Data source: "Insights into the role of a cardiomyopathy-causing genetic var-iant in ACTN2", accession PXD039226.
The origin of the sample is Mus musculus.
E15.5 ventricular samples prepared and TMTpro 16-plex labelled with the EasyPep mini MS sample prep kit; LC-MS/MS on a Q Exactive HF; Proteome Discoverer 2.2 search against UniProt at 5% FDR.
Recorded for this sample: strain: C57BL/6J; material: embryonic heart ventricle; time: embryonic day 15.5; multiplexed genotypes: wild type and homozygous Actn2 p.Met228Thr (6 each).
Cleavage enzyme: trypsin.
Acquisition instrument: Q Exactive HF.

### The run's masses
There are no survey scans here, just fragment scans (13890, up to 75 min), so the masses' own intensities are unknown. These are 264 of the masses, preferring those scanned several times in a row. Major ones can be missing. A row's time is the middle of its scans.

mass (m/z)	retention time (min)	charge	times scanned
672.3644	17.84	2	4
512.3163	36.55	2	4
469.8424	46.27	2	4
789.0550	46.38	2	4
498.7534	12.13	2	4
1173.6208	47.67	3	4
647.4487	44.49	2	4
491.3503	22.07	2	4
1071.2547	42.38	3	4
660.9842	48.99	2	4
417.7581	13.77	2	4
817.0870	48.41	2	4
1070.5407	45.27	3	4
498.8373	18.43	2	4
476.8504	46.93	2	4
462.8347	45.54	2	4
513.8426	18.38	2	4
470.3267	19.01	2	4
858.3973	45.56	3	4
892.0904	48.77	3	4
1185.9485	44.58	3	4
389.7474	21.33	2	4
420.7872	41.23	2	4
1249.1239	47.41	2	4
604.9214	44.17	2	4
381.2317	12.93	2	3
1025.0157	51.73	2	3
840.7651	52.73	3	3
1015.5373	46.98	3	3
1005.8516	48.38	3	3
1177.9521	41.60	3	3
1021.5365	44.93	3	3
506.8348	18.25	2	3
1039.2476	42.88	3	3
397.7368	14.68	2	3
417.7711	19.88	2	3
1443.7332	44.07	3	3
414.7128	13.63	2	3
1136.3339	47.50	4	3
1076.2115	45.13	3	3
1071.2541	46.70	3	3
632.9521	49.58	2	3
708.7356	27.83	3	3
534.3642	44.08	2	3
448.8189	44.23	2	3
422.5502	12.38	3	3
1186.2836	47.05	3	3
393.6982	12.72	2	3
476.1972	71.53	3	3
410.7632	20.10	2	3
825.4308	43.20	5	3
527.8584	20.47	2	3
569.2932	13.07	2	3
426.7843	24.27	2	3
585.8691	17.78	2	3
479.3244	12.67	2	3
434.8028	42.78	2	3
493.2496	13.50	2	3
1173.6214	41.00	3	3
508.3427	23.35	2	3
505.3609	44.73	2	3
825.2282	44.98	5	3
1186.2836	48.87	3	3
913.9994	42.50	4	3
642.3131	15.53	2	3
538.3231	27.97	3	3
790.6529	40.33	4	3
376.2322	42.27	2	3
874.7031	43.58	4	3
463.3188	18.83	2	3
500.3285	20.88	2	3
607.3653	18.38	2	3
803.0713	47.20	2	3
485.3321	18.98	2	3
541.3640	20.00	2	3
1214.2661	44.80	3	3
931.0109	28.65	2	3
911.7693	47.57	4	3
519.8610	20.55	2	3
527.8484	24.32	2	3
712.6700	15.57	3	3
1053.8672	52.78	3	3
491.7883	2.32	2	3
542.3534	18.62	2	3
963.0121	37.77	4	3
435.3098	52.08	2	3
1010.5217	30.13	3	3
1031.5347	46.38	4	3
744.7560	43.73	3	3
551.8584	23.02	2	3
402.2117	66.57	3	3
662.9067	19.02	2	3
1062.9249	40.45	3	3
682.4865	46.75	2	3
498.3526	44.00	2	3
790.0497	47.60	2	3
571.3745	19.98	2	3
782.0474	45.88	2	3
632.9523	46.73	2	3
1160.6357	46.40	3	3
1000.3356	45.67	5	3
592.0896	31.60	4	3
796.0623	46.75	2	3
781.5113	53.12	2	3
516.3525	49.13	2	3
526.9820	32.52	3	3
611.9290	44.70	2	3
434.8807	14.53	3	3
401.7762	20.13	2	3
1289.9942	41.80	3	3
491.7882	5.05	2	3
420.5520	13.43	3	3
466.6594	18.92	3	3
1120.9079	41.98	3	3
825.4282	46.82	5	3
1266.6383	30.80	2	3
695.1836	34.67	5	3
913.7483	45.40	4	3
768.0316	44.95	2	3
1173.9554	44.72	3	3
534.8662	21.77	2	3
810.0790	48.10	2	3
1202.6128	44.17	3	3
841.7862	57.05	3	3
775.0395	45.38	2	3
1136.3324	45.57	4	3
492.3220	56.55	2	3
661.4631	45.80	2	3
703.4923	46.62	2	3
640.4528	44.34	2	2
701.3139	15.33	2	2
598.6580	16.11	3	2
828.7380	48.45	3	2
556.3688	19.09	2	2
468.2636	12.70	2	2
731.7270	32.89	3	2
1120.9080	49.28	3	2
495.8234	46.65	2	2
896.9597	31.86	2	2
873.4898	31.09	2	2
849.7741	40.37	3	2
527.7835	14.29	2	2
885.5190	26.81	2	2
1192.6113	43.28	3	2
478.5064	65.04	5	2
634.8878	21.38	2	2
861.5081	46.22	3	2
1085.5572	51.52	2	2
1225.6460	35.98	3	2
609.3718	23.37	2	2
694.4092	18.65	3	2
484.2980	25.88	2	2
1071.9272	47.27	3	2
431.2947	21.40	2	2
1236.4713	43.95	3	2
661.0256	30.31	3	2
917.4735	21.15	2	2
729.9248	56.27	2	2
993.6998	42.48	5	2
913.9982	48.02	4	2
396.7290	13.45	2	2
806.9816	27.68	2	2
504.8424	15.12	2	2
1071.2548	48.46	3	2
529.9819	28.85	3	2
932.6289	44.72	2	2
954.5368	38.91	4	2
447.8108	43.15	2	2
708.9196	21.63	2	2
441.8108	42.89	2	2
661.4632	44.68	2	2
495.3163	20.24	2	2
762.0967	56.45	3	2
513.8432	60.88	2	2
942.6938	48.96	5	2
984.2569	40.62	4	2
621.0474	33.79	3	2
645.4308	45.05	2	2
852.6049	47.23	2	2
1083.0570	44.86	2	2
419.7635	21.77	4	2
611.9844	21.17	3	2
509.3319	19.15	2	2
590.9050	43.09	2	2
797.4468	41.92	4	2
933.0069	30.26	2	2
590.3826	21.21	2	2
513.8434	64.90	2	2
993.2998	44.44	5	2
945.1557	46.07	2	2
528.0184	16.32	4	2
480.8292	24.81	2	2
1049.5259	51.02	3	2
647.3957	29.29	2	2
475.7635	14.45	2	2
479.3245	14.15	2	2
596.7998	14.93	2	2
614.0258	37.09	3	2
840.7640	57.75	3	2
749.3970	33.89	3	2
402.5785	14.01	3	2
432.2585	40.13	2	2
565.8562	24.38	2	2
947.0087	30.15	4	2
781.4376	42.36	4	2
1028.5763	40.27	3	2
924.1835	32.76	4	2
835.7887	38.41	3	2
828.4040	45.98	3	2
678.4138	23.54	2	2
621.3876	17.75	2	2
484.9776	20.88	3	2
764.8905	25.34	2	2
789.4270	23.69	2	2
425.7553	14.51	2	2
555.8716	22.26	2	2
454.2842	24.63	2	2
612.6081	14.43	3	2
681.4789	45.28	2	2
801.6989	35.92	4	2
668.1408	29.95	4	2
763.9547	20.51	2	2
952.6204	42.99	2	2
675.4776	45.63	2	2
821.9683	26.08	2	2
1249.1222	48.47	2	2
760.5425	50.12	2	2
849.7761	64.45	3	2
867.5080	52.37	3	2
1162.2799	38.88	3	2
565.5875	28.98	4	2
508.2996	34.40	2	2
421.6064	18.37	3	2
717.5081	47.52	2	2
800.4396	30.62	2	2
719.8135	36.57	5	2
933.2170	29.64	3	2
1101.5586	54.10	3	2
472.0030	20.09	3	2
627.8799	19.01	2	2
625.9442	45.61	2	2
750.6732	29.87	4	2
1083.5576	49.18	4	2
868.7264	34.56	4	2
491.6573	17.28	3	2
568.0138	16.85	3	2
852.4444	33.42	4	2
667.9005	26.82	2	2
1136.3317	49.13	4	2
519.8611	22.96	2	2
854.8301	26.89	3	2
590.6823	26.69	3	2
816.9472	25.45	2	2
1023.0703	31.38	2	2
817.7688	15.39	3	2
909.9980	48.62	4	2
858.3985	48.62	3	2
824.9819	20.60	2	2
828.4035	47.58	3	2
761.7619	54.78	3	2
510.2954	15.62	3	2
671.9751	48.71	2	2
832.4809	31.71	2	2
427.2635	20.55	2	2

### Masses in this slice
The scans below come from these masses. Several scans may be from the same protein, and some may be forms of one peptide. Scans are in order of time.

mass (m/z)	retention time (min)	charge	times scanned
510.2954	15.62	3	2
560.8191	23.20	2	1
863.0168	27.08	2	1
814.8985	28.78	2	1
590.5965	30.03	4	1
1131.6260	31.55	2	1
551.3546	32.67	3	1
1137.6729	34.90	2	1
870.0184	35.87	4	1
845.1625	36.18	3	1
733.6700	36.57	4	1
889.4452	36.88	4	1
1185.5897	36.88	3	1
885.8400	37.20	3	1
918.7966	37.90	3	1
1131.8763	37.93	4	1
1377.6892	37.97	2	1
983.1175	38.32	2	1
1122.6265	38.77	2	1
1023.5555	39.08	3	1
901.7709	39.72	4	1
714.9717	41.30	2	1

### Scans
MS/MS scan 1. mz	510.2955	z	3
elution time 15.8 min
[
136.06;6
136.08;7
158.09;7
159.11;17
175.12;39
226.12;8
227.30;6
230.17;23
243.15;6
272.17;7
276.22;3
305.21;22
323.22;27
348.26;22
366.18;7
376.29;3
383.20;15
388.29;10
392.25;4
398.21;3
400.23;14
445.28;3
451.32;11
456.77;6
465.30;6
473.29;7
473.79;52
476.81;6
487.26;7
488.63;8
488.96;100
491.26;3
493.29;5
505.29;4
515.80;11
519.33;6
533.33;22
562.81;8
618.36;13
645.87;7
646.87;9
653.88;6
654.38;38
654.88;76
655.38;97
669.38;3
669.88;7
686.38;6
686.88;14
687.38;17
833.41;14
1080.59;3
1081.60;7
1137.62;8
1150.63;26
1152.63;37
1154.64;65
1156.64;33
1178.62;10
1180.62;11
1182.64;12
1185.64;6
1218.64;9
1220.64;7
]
Assigned peaks:
y1 +R 175.12
y3 +PQ 400.23
y5++ +GK[TMTpro] 445.28
b1 +[TMTpro]-S 392.25
b2 +T 493.29
y1-NH3 158.09
y3-NH3 383.20
a2 465.30
prec-CH4SO+++ 488.96
whole tag 305.21
Top hit: [TMTpro]-STM[Oxidation]GK[TMTpro]PQR
Probability: 0.90

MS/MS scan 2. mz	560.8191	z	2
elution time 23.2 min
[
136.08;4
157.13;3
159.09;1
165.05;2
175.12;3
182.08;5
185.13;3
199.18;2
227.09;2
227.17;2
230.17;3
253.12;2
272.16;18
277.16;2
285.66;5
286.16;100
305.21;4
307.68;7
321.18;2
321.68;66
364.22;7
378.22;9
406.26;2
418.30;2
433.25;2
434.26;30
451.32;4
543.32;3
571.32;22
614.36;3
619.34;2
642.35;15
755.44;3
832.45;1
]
Assigned peaks: -
Top hit: none found

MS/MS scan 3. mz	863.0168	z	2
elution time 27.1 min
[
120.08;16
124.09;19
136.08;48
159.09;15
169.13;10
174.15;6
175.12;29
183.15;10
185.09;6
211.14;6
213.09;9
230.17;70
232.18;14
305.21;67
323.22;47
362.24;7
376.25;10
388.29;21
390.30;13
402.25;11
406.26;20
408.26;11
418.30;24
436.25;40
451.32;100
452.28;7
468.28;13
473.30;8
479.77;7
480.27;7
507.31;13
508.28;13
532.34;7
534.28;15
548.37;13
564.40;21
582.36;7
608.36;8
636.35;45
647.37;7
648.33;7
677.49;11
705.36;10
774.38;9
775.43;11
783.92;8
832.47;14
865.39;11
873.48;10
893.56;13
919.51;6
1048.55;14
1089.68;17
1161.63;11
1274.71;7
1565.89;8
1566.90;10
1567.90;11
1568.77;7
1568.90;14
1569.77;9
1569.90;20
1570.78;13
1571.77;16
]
Assigned peaks:
y1 +K[TMTpro] 451.32
y2 +L 564.40
y3 +L 677.49
y5 +SE 893.56
y7 +PV 1089.68
b1 +[TMTpro]-T 406.26
b2 +T 507.31
b3 +E 636.35
b5 +PV 832.47
b6 +S 919.51
b7 +E 1048.55
b8 +L 1161.63
b9 +L 1274.71
a3 608.36
whole tag 305.21
Top hit: [TMTpro]-TTEPVSELLK[TMTpro]
Probability: 0.99

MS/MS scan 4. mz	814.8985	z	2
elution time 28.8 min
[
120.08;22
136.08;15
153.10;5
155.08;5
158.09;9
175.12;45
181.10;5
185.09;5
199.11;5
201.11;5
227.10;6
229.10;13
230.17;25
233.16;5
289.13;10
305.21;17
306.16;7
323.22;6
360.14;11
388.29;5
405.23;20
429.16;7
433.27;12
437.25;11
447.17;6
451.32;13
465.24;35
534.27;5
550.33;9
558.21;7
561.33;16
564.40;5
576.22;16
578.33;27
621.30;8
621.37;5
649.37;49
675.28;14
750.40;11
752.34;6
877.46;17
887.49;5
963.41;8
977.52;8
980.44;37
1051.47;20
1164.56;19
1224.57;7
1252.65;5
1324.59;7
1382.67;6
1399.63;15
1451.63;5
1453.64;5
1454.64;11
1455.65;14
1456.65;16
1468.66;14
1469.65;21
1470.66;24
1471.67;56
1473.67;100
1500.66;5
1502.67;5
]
Assigned peaks:
y1 +R 175.12
y2 +M 306.16
y3 +V 405.23
y4 +E 534.27
y5 +S 621.30
y6 +M 752.34
y8 +PM 980.44
y9 +A 1051.47
y10 +L 1164.56
b1 +[TMTpro]-C[Carbamidomethyl] 465.24
b2 +L 578.33
b3 +A 649.37
b5 +PM 877.46
b8 +MSE 1224.57
y1-NH3 158.09
y2-NH3 289.13
y8-NH3 963.41
a1 437.25
a2 550.33
a3 621.37
int PMM 360.14
int PMMS 447.17
int PMMSE 576.22
int PMMSEV 675.28
whole tag 305.21
Top hit: [TMTpro]-C[Carbamidomethyl]LAPMMSEVMR
Probability: 0.99

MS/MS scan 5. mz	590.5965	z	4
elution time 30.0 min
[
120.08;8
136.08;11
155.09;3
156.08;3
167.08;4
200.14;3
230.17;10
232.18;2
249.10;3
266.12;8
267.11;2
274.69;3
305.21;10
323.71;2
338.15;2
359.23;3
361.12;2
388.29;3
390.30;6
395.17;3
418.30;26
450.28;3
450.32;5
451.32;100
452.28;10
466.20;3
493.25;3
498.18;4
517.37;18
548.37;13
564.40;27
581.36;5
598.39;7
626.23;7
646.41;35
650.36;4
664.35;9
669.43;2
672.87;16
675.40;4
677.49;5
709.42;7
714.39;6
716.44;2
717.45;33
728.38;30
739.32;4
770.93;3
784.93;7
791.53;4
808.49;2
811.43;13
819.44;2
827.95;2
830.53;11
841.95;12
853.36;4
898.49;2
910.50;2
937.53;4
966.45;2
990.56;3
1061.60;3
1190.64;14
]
Assigned peaks:
y1 +K[TMTpro] 451.32
y2 +I 564.40
y3 +L 677.49
y4 +N 791.53
b1 +[TMTpro]-L 418.30
b2 +V 517.37
b3 +E 646.41
b4 +A 717.45
b5 +L 830.53
b6 +C[Carbamidomethyl] 990.56
b7 +A 1061.60
b8 +E 1190.64
b9++ +H 664.35
b10++ +Q 728.38
b11++ +I 784.93
b12++ +N 841.95
b13++ +L 898.49
a1 390.30
int EH-H2O 249.10
int HQ 266.12
int EH 267.11
int AEH 338.15
int C[Carbamidomethyl]AE 361.12
int EHQ 395.17
int AEHQ 466.20
int HQIN 493.25
int C[Carbamidomethyl]AEH 498.18
whole tag 305.21
Top hit: [TMTpro]-LVEALC[Carbamidomethyl]AEHQINLIK[TMTpro]
Probability: 0.99

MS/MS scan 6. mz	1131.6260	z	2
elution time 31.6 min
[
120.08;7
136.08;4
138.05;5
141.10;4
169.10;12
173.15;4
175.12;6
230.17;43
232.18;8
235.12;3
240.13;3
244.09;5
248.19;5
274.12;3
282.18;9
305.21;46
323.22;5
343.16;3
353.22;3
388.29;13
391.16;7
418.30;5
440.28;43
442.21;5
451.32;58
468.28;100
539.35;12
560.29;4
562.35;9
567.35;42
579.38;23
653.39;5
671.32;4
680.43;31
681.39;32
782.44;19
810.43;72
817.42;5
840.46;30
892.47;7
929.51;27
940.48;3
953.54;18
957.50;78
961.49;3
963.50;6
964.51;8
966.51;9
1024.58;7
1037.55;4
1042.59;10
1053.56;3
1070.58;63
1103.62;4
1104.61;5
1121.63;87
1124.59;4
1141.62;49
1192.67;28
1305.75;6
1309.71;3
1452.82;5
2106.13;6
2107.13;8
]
Assigned peaks:
y1 +K[TMTpro] 451.32
y2 +Q 579.38
y3 +T 680.43
y4 +C[Carbamidomethyl] 840.46
y5 +L 953.54
y6 +A 1024.58
y7 +P 1121.63
y8 +A 1192.67
y9 +L 1305.75
y10 +F 1452.82
b1 +[TMTpro]-Y 468.28
b2 +V 567.35
b3 +N 681.39
b4 +E 810.43
b5 +F 957.50
b6 +L 1070.58
b7 +A 1141.62
b9 +PA 1309.71
y2-NH3 562.35
y7-H2O 1103.62
y7-NH3 1104.61
y11-H2O++ 782.44
b5-NH3 940.48
b6-NH3 1053.56
b7-NH3 1124.59
a1 440.28
a2 539.35
a3 653.39
a5 929.51
a6 1042.59
int AP-CO 141.10
int AP 169.10
int APA 240.13
int NE 244.09
int LC[Carbamidomethyl] 274.12
int LAP 282.18
int VNE 343.16
int LAPA 353.22
int NEF 391.16
int PALC[Carbamidomethyl] 442.21
int PALC[Carbamidomethyl]TQ 671.32
F immonium 120.08
Y immonium 136.08
whole tag 305.21
Top hit: [TMTpro]-YVNEFLAPALC[Carbamidomethyl]TQK[TMTpro]
Probability: 0.99

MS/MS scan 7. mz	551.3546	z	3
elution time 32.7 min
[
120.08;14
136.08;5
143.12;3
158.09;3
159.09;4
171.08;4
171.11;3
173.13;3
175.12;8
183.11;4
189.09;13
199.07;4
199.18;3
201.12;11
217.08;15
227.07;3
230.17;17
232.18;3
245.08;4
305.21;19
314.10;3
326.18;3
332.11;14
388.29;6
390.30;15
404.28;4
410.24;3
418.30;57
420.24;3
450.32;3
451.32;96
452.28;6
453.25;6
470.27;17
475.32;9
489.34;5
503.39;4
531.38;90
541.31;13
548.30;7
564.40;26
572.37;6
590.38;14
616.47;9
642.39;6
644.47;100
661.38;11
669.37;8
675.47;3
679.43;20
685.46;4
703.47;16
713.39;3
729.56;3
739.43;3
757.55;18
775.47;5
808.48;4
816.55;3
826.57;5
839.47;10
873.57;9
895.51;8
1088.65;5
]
Assigned peaks:
y1 +K[TMTpro] 451.32
y2 +L 564.40
y3 +D 679.43
y4 +E 808.48
y5 +S 895.51
b1 +[TMTpro]-I 418.30
b2 +L 531.38
b3 +L 644.47
b4 +I 757.55
b7 +SED 1088.65
b5-H2O 826.57
a1 390.30
a2 503.39
a3 616.47
a4 729.56
int IS-CO 173.13
int IS-H2O 183.11
int SE-CO 189.09
int SE-H2O 199.07
int IS 201.12
int SE 217.08
int ED-H2O 227.07
int ED 245.08
int SED-H2O 314.10
int SED 332.11
whole tag 305.21
Top hit: [TMTpro]-ILLISEDLK[TMTpro]
Probability: 0.99

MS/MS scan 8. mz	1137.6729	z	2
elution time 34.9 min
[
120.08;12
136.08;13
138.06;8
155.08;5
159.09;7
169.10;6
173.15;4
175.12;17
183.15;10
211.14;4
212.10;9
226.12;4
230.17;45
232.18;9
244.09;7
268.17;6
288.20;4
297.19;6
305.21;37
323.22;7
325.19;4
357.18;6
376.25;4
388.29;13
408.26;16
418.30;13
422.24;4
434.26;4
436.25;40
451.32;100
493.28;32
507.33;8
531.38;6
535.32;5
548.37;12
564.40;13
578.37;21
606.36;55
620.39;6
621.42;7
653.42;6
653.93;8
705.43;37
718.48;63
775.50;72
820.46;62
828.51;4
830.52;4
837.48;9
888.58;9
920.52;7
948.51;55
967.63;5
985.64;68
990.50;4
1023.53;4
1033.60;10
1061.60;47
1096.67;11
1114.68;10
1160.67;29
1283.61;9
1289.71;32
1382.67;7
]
Assigned peaks:
y1 +K[TMTpro] 451.32
y2 +I 564.40
y3 +G 621.42
y4 +P 718.48
y5 +G 775.50
y6 +L 888.58
y7 +P 985.64
y8 +E 1114.68
b1 +[TMTpro]-M 436.25
b2 +G 493.28
b3 +L 606.36
b4 +V 705.43
b5 +D 820.46
b6 +Q 948.51
b7 +L 1061.60
b8 +V 1160.67
b9 +E 1289.71
y8-H2O 1096.67
a1 408.26
a3 578.37
a6 920.52
a7 1033.60
int GP 155.08
int PL-CO 183.15
int PL 211.14
int GPG 212.10
int DQ 244.09
int PLG 268.17
int LGPG 325.19
int DQL 357.18
int PLGPG 422.24
int PLGPGI 535.32
whole tag 305.21
Top hit: [TMTpro]-MGLVDQLVEPLGPGIK[TMTpro]
Probability: 0.99

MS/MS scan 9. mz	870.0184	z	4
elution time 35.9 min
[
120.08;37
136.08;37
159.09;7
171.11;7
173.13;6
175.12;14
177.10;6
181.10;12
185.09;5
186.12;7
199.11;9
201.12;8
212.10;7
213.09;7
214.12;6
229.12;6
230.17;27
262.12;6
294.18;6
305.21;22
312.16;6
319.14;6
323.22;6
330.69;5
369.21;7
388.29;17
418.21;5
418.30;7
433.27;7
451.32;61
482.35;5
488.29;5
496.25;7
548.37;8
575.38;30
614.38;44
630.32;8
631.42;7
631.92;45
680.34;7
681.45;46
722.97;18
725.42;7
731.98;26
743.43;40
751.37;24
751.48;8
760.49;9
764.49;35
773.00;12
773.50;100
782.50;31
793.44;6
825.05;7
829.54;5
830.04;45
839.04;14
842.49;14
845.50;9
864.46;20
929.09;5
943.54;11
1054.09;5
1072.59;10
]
Assigned peaks:
y1 +K[TMTpro] 451.32
y2 +Y 614.38
y3 +E 743.43
y4 +V 842.49
y5 +T 943.54
y6 +E 1072.59
b1 +[TMTpro]-L 418.30
b3++ +K[TMTpro]L 482.35
b5++ +GE 575.38
b6++ +I 631.92
b7++ +V 681.45
b8++ +T 731.98
b9++ +T 782.50
b10++ +I 839.04
y3-H2O 725.42
b8-H2O++ 722.97
b9-H2O++ 773.50
b10-H2O++ 830.04
b12-H2O++ 929.09
int LG 171.11
int VT-CO 173.13
int PT-H2O 181.10
int NV-CO 186.12
int PT 199.11
int VT 201.12
int NV 214.12
int VE 229.12
int FN 262.12
int GFN 319.14
int PTIG 369.21
int GFNV 418.21
int PTIGFN 630.32
F immonium 120.08
Y immonium 136.08
whole tag 305.21
Top hit: [TMTpro]-LK[TMTpro]LGEIVTTIPTIGFNVETVEYK[TMTpro]
Probability: 0.99
Further peaks fit a co-eluting peptide: [TMTpro]-QSC[Carbamidomethyl]ALYQTLGDYK[TMTpro]LQNLFLIGYTR, 4+, precursor 869.22. Ions: y1 175.12, y4 496.25, b3 680.34, b4 751.37, b5 864.46

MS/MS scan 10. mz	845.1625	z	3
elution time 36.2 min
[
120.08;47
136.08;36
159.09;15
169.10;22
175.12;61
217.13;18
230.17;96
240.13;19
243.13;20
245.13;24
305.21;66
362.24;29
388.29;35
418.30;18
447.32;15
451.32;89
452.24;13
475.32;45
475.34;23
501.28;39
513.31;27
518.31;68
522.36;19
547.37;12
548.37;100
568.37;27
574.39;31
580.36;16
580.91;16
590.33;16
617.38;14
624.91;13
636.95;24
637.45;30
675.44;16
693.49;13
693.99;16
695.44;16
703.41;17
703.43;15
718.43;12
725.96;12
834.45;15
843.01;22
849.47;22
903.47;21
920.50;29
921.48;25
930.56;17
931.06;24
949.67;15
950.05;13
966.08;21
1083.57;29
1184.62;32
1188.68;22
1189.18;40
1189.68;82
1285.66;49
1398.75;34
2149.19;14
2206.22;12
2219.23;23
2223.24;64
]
Assigned peaks:
y1 +R 175.12
y4 +PFV 518.31
y5 +V 617.38
y6 +T 718.43
y7 +M 849.47
y8 +A 920.50
y9 +Y 1083.57
y10 +T 1184.62
y11 +T 1285.66
y12 +L 1398.75
b1 +[TMTpro]-G 362.24
b2 +L 475.32
b3 +V 574.39
b4 +E 703.43
b5++ +K[TMTpro] 568.37
b6++ +L 624.91
b7++ +T 675.44
b8++ +T 725.96
b10++ +YA 843.01
y4-NH3 501.28
y8-NH3 903.47
y8-NH3++ 452.24
b12-H2O++ 950.05
a2 447.32
F immonium 120.08
Y immonium 136.08
whole tag 305.21
Top hit: [TMTpro]-GLVEK[TMTpro]LTTYAMTVPFVR
Probability: 0.99

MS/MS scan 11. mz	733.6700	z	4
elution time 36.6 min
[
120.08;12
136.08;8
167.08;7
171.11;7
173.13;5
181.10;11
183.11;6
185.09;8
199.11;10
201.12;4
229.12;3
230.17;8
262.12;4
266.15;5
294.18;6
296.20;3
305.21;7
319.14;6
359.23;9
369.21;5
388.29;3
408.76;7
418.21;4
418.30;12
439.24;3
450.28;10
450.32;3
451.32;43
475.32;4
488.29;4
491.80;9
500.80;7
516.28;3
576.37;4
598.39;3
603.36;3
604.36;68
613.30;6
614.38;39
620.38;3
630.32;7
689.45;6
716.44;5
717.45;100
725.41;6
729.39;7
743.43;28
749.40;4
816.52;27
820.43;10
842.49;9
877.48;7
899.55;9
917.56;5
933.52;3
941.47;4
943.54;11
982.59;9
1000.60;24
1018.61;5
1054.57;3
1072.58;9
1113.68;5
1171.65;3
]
Against scan 9, the neutral mass is about 545.39 Da lighter. Shared peaks include that scan's b1, y1, y2, y3, y4, y5 and y6.
Assigned peaks:
y1 +K[TMTpro] 451.32
y2 +Y 614.38
y3 +E 743.43
y4 +V 842.49
y5 +T 943.54
y6 +E 1072.58
y7 +V 1171.65
b1 +[TMTpro]-L 418.30
b2 +G 475.32
b3 +E 604.36
b4 +I 717.45
b5 +V 816.52
b6 +T 917.56
b7 +T 1018.61
y3-H2O 725.41
y6-H2O 1054.57
b6-H2O 899.55
b7-H2O 1000.60
b8-H2O 1113.68
a3 576.37
a4 689.45
int IG 171.11
int VT-CO 173.13
int PT-H2O 181.10
int VT-H2O 183.11
int PT 199.11
int VT 201.12
int VE 229.12
int FN 262.12
int GFN 319.14
int PTIG 369.21
int GFNV 418.21
int PTIGF 516.28
int PTIGFN 630.32
F immonium 120.08
Y immonium 136.08
whole tag 305.21
Top hit: [TMTpro]-LGEIVTTIPTIGFNVETVEYK[TMTpro]
Probability: 0.99
Further peaks fit a co-eluting peptide: [TMTpro]-LAMQEFMILPVGASSFR, 3+, precursor 734.40. Ions: b3 620.38, y8 820.43, b5 877.48, y9 933.52

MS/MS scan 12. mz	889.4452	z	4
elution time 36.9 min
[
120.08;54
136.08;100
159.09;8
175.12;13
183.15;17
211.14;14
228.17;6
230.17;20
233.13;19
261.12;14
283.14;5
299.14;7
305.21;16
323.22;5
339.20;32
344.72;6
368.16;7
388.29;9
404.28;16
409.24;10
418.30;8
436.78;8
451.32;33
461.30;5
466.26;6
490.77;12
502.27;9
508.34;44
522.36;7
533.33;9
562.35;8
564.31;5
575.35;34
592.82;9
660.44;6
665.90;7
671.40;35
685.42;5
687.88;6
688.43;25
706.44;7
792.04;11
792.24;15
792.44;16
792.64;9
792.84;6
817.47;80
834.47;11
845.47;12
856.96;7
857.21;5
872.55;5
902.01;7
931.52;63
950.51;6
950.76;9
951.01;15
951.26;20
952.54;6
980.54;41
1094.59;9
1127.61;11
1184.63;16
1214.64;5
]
Assigned peaks:
y1 +K[TMTpro] 451.32
y2 +G 508.34
y3 +Y 671.40
y4 +Y 834.47
y5 +P 931.52
y5++ 466.26
y6 +Y 1094.59
b1 +[TMTpro]-V 404.28
b2 +G 461.30
b3 +N 575.35
b4 +I 688.43
b5 +E 817.47
b6 +Y 980.54
b7 +F 1127.61
b8 +G 1184.63
a4 660.44
a6 952.54
int PL-CO 183.15
int PL 211.14
int YP-CO 233.13
int YP 261.12
int PLQ 339.20
int YFG 368.16
int PLQY 502.27
F immonium 120.08
Y immonium 136.08
whole tag 305.21
Top hit: [TMTpro]-VGNIEYFGMGGYYGFPLQYYPYYGK[TMTpro]
Probability: 0.99

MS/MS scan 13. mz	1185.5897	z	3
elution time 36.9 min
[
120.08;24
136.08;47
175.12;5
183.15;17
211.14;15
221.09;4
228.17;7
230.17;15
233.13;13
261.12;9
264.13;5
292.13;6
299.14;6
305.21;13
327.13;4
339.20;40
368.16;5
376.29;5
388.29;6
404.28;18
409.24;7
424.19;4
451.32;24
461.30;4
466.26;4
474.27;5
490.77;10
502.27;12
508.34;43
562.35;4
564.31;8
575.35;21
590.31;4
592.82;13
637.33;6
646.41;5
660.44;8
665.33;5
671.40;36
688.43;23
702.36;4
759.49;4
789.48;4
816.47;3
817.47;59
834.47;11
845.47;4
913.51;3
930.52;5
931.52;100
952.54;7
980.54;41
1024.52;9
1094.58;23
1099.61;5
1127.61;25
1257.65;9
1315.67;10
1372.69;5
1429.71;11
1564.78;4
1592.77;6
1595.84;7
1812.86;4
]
Same neutral mass as scan 12, at another charge and at about the same time. The peaks in common include that scan's b7, y1, y2, y3, y4, y5, y5++ and y6.
Assigned peaks:
y1 +K[TMTpro] 451.32
y2 +G 508.34
y3 +Y 671.40
y4 +Y 834.47
y5 +P 931.52
y5++ 466.26
y6 +Y 1094.58
y7 +Y 1257.65
y10 +PLQ 1595.84
b1 +[TMTpro]-V 404.28
b2 +G 461.30
b3 +N 575.35
b4 +I 688.43
b5 +E 817.47
b6 +Y 980.54
b7 +F 1127.61
b9 +GM 1315.67
b10 +G 1372.69
b11 +G 1429.71
b12 +Y 1592.77
b14 +YG 1812.86
a1 376.29
a4 660.44
a5 789.48
a6 952.54
a7 1099.61
a12 1564.78
int PL-CO 183.15
int PL 211.14
int GY 221.09
int YP-CO 233.13
int YP 261.12
int QY-CO 264.13
int QY 292.13
int YY-CO 299.14
int YY 327.13
int PLQ 339.20
int YFG 368.16
int YYP 424.19
int PLQY 502.27
int PLQYY 665.33
F immonium 120.08
Y immonium 136.08
whole tag 305.21
Top hit: [TMTpro]-VGNIEYFGMGGYYGFPLQYYPYYGK[TMTpro]
Probability: 0.99

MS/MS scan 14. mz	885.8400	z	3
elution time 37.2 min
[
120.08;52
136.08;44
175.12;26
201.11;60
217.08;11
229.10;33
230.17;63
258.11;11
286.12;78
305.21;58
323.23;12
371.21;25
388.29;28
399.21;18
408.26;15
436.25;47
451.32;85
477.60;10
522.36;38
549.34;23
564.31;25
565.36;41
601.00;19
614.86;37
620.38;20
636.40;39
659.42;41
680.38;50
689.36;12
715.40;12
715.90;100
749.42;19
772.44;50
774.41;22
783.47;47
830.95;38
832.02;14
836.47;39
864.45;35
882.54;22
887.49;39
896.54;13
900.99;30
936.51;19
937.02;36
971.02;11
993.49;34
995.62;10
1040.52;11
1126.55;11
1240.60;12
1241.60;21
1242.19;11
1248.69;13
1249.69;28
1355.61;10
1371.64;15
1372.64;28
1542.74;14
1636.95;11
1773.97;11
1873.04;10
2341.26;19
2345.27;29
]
Assigned peaks:
y1 +K[TMTpro] 451.32
y2 +N 565.36
y3 +A 636.40
y4 +F 783.47
y5 +V 882.54
y6 +L 995.62
y12++ 832.02
y13++ +E 896.54
b1 +[TMTpro]-M 436.25
b2 +L 549.34
b3 +A 620.38
b4 +E 749.42
b5 +D 864.45
b6 +E 993.49
b9++ +LRD 689.36
b11++ +AV 774.41
b12++ +L 830.95
b13 +L 1773.97
b13++ 887.49
b14 +V 1873.04
b14++ 937.02
a1 408.26
F immonium 120.08
whole tag 305.21
Top hit: [TMTpro]-MLAEDELRDAVLLVFANK[TMTpro]
Probability: 0.99

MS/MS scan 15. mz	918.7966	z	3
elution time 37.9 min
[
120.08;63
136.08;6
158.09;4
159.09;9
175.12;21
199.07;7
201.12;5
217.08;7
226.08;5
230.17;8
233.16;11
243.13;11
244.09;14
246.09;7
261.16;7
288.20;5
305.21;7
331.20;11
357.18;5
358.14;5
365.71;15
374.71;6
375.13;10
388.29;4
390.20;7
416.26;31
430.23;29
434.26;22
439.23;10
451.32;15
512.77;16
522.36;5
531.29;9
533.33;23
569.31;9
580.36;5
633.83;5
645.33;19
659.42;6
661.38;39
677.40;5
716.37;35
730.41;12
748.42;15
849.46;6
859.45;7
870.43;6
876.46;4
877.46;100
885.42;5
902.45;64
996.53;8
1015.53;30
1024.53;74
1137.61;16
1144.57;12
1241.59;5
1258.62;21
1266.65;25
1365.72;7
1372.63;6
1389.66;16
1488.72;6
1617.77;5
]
Assigned peaks:
y1 +R 175.12
y2 +I 288.20
y3 +Q 416.26
y4 +D 531.29
y5 +N 645.33
y6 +A 716.37
y7 +W 902.45
y8 +I 1015.53
y9 +E 1144.57
y10 +N 1258.62
y11 +M 1389.66
y12 +V 1488.72
y13 +E 1617.77
b1 +[TMTpro]-E 434.26
b2 +V 533.33
b3 +Q 661.38
b4 +S 748.42
b5 +E 877.46
b6 +F 1024.53
b7 +I 1137.61
b8 +E 1266.65
b9 +V 1365.72
y1-NH3 158.09
y7-NH3 885.42
y10-NH3 1241.59
y11-NH3 1372.63
b4-H2O 730.41
b5-H2O 859.45
a5 849.46
a6 996.53
int SE-H2O 199.07
int SE 217.08
int NE-H2O 226.08
int FI-CO 233.16
int IE 243.13
int NE 244.09
int MN 246.09
int FI 261.16
int NEI 357.18
int NDQ 358.14
int MNE 375.13
int EFI 390.20
F immonium 120.08
W immonium 159.09
whole tag 305.21
Top hit: [TMTpro]-EVQSEFIEVMNEIWANDQIR
Probability: 0.99

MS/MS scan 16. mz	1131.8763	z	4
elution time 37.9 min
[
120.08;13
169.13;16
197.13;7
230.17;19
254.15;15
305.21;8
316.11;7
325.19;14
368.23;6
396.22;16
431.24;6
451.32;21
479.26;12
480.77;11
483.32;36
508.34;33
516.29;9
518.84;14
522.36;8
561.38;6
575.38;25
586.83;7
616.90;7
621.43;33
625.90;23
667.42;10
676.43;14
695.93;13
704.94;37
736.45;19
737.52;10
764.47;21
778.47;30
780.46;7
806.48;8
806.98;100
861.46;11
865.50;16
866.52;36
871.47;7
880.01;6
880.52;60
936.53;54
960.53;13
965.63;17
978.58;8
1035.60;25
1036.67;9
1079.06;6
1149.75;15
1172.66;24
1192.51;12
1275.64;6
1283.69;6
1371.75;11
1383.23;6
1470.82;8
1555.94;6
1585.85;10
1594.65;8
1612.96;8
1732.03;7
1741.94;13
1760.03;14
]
Assigned peaks:
y1 +K[TMTpro] 451.32
y2 +G 508.34
y3 +L 621.43
y4 +D 736.45
y5 +E 865.50
y6 +A 936.53
y7 +V 1035.60
y8 +H 1172.66
y8++ 586.83
y10 +AQ 1371.75
y11 +V 1470.82
y12 +D 1585.85
y14 +GV 1741.94
y14++ 871.47
y25++ 1383.23
b1 +[TMTpro]-K[TMTpro] 737.52
b3 +LD 965.63
b3++ 483.32
b4 +A 1036.67
b4++ 518.84
b5 +L 1149.75
b5++ 575.38
b6++ +T 625.90
b7++ +T 676.43
b8++ +G 704.94
b9 +F 1555.94
b9++ 778.47
b10 +G 1612.96
b10++ 806.98
b11 +F 1760.03
b11++ 880.52
b13++ +PV 978.58
y9-NH3 1283.69
b6-H2O++ 616.90
b7-H2O++ 667.42
b8-H2O++ 695.93
a11 1732.03
int PV-CO 169.13
int PV 197.13
int PVG 254.15
int ADE 316.11
int PVGA 325.19
int PVGAA 396.22
F immonium 120.08
whole tag 305.21
Top hit: [TMTpro]-K[TMTpro]LDALTTGFGFPVGAATLADEVGVDVAQHVAEDLGK[TMTpro]
Probability: 0.99

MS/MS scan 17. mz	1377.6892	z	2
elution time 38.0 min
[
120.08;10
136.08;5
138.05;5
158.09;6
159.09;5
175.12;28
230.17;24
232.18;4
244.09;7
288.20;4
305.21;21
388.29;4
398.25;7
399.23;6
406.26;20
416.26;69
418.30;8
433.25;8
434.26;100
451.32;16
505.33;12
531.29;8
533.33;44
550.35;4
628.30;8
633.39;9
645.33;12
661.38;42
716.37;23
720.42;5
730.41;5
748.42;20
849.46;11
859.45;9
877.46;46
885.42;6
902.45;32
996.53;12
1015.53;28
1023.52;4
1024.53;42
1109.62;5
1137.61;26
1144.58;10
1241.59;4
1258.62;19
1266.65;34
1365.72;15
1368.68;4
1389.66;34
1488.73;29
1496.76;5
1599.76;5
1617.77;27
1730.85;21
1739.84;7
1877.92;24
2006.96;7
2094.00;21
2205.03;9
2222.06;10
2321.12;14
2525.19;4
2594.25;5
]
Same neutral mass as scan 15, in a different charge state and at about the same time. The peaks in common include scan 15's y6, y7, y8, y9, y10, y11, y12 and y13.
Assigned peaks:
y1 +R 175.12
y2 +I 288.20
y3 +Q 416.26
y4 +D 531.29
y5 +N 645.33
y6 +A 716.37
y7 +W 902.45
y8 +I 1015.53
y9 +E 1144.58
y10 +N 1258.62
y11 +M 1389.66
y12 +V 1488.73
y13 +E 1617.77
y14 +I 1730.85
y15 +F 1877.92
y16 +E 2006.96
y17 +S 2094.00
y18 +Q 2222.06
y19 +V 2321.12
b1 +[TMTpro]-E 434.26
b2 +V 533.33
b3 +Q 661.38
b4 +S 748.42
b5 +E 877.46
b6 +F 1024.53
b7 +I 1137.61
b8 +E 1266.65
b9 +V 1365.72
b10 +M 1496.76
b12 +NE 1739.84
y1-NH3 158.09
y3-H2O 398.25
y3-NH3 399.23
y5-NH3 628.30
y7-NH3 885.42
y10-NH3 1241.59
y13-H2O 1599.76
y18-NH3 2205.03
b4-H2O 730.41
b5-H2O 859.45
a1 406.26
a2 505.33
a3 633.39
a4 720.42
a5 849.46
a6 996.53
a7 1109.62
prec-H2O++ 1368.68
int NE 244.09
F immonium 120.08
W immonium 159.09
whole tag 305.21
Top hit: [TMTpro]-EVQSEFIEVMNEIWANDQIR
Probability: 0.99

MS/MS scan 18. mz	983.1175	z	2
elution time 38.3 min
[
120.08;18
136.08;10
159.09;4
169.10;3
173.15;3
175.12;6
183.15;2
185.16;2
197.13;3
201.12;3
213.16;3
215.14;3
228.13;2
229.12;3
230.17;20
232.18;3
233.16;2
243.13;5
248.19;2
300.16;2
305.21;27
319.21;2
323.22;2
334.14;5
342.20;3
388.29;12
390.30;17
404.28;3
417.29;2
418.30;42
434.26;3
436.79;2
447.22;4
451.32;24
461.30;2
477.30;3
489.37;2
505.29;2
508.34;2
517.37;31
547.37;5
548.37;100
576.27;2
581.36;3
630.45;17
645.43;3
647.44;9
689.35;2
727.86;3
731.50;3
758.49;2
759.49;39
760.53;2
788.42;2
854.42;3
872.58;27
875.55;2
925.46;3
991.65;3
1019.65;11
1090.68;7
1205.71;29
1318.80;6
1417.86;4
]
Assigned peaks:
y1 +K[TMTpro] 451.32
y2 +P 548.37
y3 +V 647.44
y4 +I 760.53
y5 +D 875.55
b1 +[TMTpro]-I 418.30
b2 +V 517.37
b3 +L 630.45
b4 +E 759.49
b5 +L 872.58
b6 +F 1019.65
b7 +A 1090.68
b8 +D 1205.71
b9 +I 1318.80
b10 +V 1417.86
a1 390.30
a2 489.37
a4 731.50
a6 991.65
int VL-CO 185.16
int VP 197.13
int DI-CO 201.12
int VL 213.16
int LE-CO 215.14
int DI 229.12
int LE 243.13
int ADI 300.16
int FAD 334.14
int VLE 342.20
int LFAD 447.22
F immonium 120.08
whole tag 305.21
Top hit: [TMTpro]-IVLELFADIVPK[TMTpro]
Probability: 0.99

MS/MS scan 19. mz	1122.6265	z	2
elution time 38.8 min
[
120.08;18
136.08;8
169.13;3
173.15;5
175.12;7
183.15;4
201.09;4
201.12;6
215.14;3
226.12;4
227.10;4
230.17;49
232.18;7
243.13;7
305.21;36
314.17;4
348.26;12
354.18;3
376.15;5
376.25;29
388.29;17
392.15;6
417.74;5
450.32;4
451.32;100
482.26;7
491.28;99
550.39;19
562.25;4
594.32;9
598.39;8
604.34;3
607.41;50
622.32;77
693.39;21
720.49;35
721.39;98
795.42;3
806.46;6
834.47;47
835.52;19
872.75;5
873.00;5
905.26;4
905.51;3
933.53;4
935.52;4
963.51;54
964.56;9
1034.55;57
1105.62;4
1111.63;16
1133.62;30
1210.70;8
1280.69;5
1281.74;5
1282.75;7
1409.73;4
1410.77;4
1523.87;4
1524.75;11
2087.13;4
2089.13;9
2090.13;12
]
Assigned peaks:
y1 +K[TMTpro] 451.32
y2 +V 550.39
y3 +G 607.41
y4 +L 720.49
y5 +D 835.52
y6 +E 964.56
y7 +F 1111.63
y8 +V 1210.70
y9 +A 1281.74
y10 +E 1410.77
y11 +I 1523.87
b1 +[TMTpro]-A 376.25
b2 +D 491.28
b3 +M 622.32
b4 +V 721.39
b5 +I 834.47
b6 +E 963.51
b7 +A 1034.55
b8 +V 1133.62
b9 +F 1280.69
b10 +E 1409.73
b11 +D 1524.75
a1 348.26
a3 594.32
a4 693.39
a6 935.52
a8 1105.62
int EA 201.09
int IE-CO 215.14
int IE 243.13
int IEA 314.17
int FED 392.15
F immonium 120.08
whole tag 305.21
y9 iso1 1282.75
Top hit: [TMTpro]-ADMVIEAVFEDLGVK[TMTpro]
Probability: 0.99

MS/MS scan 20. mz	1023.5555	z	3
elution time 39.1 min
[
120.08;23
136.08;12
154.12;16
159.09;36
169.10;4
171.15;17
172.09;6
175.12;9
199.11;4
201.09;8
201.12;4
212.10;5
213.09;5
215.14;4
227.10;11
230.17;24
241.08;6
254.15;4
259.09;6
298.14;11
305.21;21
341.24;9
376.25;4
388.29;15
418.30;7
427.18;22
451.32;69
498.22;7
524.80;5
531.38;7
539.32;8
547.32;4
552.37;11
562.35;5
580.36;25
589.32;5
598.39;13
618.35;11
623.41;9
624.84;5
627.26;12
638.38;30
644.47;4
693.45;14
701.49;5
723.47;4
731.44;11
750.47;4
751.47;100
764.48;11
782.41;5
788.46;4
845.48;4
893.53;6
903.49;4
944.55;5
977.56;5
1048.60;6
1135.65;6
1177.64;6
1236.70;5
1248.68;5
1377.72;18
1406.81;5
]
Assigned peaks:
y1 +K[TMTpro] 451.32
y2 +E 580.36
y3 +L 693.45
y4 +A 764.48
y5 +E 893.53
y7 +LE 1135.65
y8 +T 1236.70
y10 +GL 1406.81
b2 +[TMTpro]-SF 539.32
b3 +V 638.38
b4 +I 751.47
b6 +PE 977.56
b7 +A 1048.60
b8 +E 1177.64
b9 +A 1248.68
b10 +E 1377.72
y2-H2O 562.35
a4 723.47
int PE-CO 199.11
int EA 201.09
int LT 215.14
int PE 227.10
int EE-H2O 241.08
int EE 259.09
int PEA 298.14
int PEAE 427.18
int PEAEA 498.22
int PEAEAE 627.26
F immonium 120.08
W immonium 159.09
whole tag 305.21
Top hit: [TMTpro]-SFVIPEAEAEWVGLTLEEALEK[TMTpro]
Probability: 0.99

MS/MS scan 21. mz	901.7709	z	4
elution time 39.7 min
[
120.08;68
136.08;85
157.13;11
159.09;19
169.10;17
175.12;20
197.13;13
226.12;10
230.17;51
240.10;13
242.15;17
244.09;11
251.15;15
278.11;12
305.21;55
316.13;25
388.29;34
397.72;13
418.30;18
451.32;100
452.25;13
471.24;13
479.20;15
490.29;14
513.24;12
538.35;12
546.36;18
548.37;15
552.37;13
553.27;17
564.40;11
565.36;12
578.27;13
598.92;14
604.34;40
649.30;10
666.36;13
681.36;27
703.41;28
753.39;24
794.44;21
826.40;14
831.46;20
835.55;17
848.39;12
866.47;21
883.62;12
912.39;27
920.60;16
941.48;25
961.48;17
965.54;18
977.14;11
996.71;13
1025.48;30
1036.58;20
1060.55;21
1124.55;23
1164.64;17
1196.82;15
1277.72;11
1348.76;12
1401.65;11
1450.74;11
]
Assigned peaks:
y1 +K[TMTpro] 451.32
y2 +K[TMTpro] 883.62
y3 +L 996.71
y5 +SL 1196.82
y5++ 598.92
y9++ 835.55
y11++ +AV 920.60
y12++ +L 977.14
b1 +[TMTpro]-M[Oxidation] 452.25
b5 912.39
b6 +L 1025.48
b7 +V 1124.55
b9 +YN 1401.65
b11++ +IH 826.40
b5-CH4SO 848.39
b6-CH4SO 961.48
b7-CH4SO 1060.55
b10-CH4SO 1450.74
F immonium 120.08
Y immonium 136.08
whole tag 305.21
Top hit: [TMTpro]-M[Oxidation]TDDELVYNIHLAVNFLVSLLK[TMTpro]K[TMTpro]
Probability: 0.99

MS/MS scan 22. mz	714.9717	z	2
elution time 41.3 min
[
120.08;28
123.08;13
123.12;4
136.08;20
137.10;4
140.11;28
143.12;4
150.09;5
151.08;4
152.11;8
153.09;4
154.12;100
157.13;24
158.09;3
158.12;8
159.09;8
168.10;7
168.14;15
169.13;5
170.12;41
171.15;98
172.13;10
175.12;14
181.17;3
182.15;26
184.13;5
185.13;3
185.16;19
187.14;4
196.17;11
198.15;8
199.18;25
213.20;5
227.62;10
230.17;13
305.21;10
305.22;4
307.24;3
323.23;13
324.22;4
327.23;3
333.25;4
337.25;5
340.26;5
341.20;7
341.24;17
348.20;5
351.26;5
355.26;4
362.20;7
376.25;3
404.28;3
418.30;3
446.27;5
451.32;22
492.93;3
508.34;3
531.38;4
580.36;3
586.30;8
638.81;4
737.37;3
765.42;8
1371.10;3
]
Assigned peaks: -
Top hit: not identified

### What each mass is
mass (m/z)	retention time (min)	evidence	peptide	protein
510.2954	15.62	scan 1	[TMTpro]-STM[Oxidation]GK[TMTpro]PQR	Rpl10a
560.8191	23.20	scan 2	unassigned	-
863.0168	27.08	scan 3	[TMTpro]-TTEPVSELLK[TMTpro]	Ctsd
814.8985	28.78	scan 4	[TMTpro]-C[Carbamidomethyl]LAPMMSEVMR	Hadha
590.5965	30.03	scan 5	[TMTpro]-LVEALC[Carbamidomethyl]AEHQINLIK[TMTpro]	Rps12
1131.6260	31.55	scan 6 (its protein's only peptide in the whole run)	[TMTpro]-YVNEFLAPALC[Carbamidomethyl]TQK[TMTpro]	Eno1 (rests on one peptide)
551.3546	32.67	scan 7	[TMTpro]-ILLISEDLK[TMTpro]	Ppid
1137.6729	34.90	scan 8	[TMTpro]-MGLVDQLVEPLGPGIK[TMTpro]	Hadha
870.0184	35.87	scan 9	[TMTpro]-LK[TMTpro]LGEIVTTIPTIGFNVETVEYK[TMTpro]	Arf1 (or a close relative)
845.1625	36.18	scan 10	[TMTpro]-GLVEK[TMTpro]LTTYAMTVPFVR	Hadha
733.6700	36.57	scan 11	[TMTpro]-LGEIVTTIPTIGFNVETVEYK[TMTpro]	Arf1 (or a close relative)
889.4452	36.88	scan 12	[TMTpro]-VGNIEYFGMGGYYGFPLQYYPYYGK[TMTpro]	Atp1b1
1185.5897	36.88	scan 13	[TMTpro]-VGNIEYFGMGGYYGFPLQYYPYYGK[TMTpro]	Atp1b1
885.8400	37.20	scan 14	[TMTpro]-MLAEDELRDAVLLVFANK[TMTpro]	Arf1 (or a close relative)
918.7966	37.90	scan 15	[TMTpro]-EVQSEFIEVMNEIWANDQIR	Hadha
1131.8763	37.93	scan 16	[TMTpro]-K[TMTpro]LDALTTGFGFPVGAATLADEVGVDVAQHVAEDLGK[TMTpro]	Hadha
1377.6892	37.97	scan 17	[TMTpro]-EVQSEFIEVMNEIWANDQIR	Hadha
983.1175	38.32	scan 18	[TMTpro]-IVLELFADIVPK[TMTpro]	Ppid
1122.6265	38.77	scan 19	[TMTpro]-ADMVIEAVFEDLGVK[TMTpro]	Hadha
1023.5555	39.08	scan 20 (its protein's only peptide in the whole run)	[TMTpro]-SFVIPEAEAEWVGLTLEEALEK[TMTpro]	Mrpl28 (rests on one peptide)
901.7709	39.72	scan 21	[TMTpro]-M[Oxidation]TDDELVYNIHLAVNFLVSLLK[TMTpro]K[TMTpro]	Rpl10a
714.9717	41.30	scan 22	unassigned	-

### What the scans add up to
- Scans 1 and 21: 2 peptides of Large ribosomal subunit protein uL1 (Rpl10a, P53026). These scans cover residues 174-196 and 208-215 of its 217 residues.
- Scans 4, 8, 10, 15, 16, 17 and 19: 6 peptides of Trifunctional enzyme subunit alpha, mitochondrial (Hadha, Q8BMS1). These scans cover residues 67-86, 215-230, 263-279, 441-455, 550-560 and 570-605 of its 763 residues.
- Scans 7 and 18: 2 peptides of Peptidyl-prolyl cis-trans isomerase D (Ppid, Q9CR16). These scans cover residues 32-43 and 219-227 of its 370 residues.
- Scans 9, 11 and 14: 3 peptides of ADP-ribosylation factor 1 (Arf1, P84078). These scans cover residues 37-59 and 110-127 of its 181 residues. Each could also come from a close relative.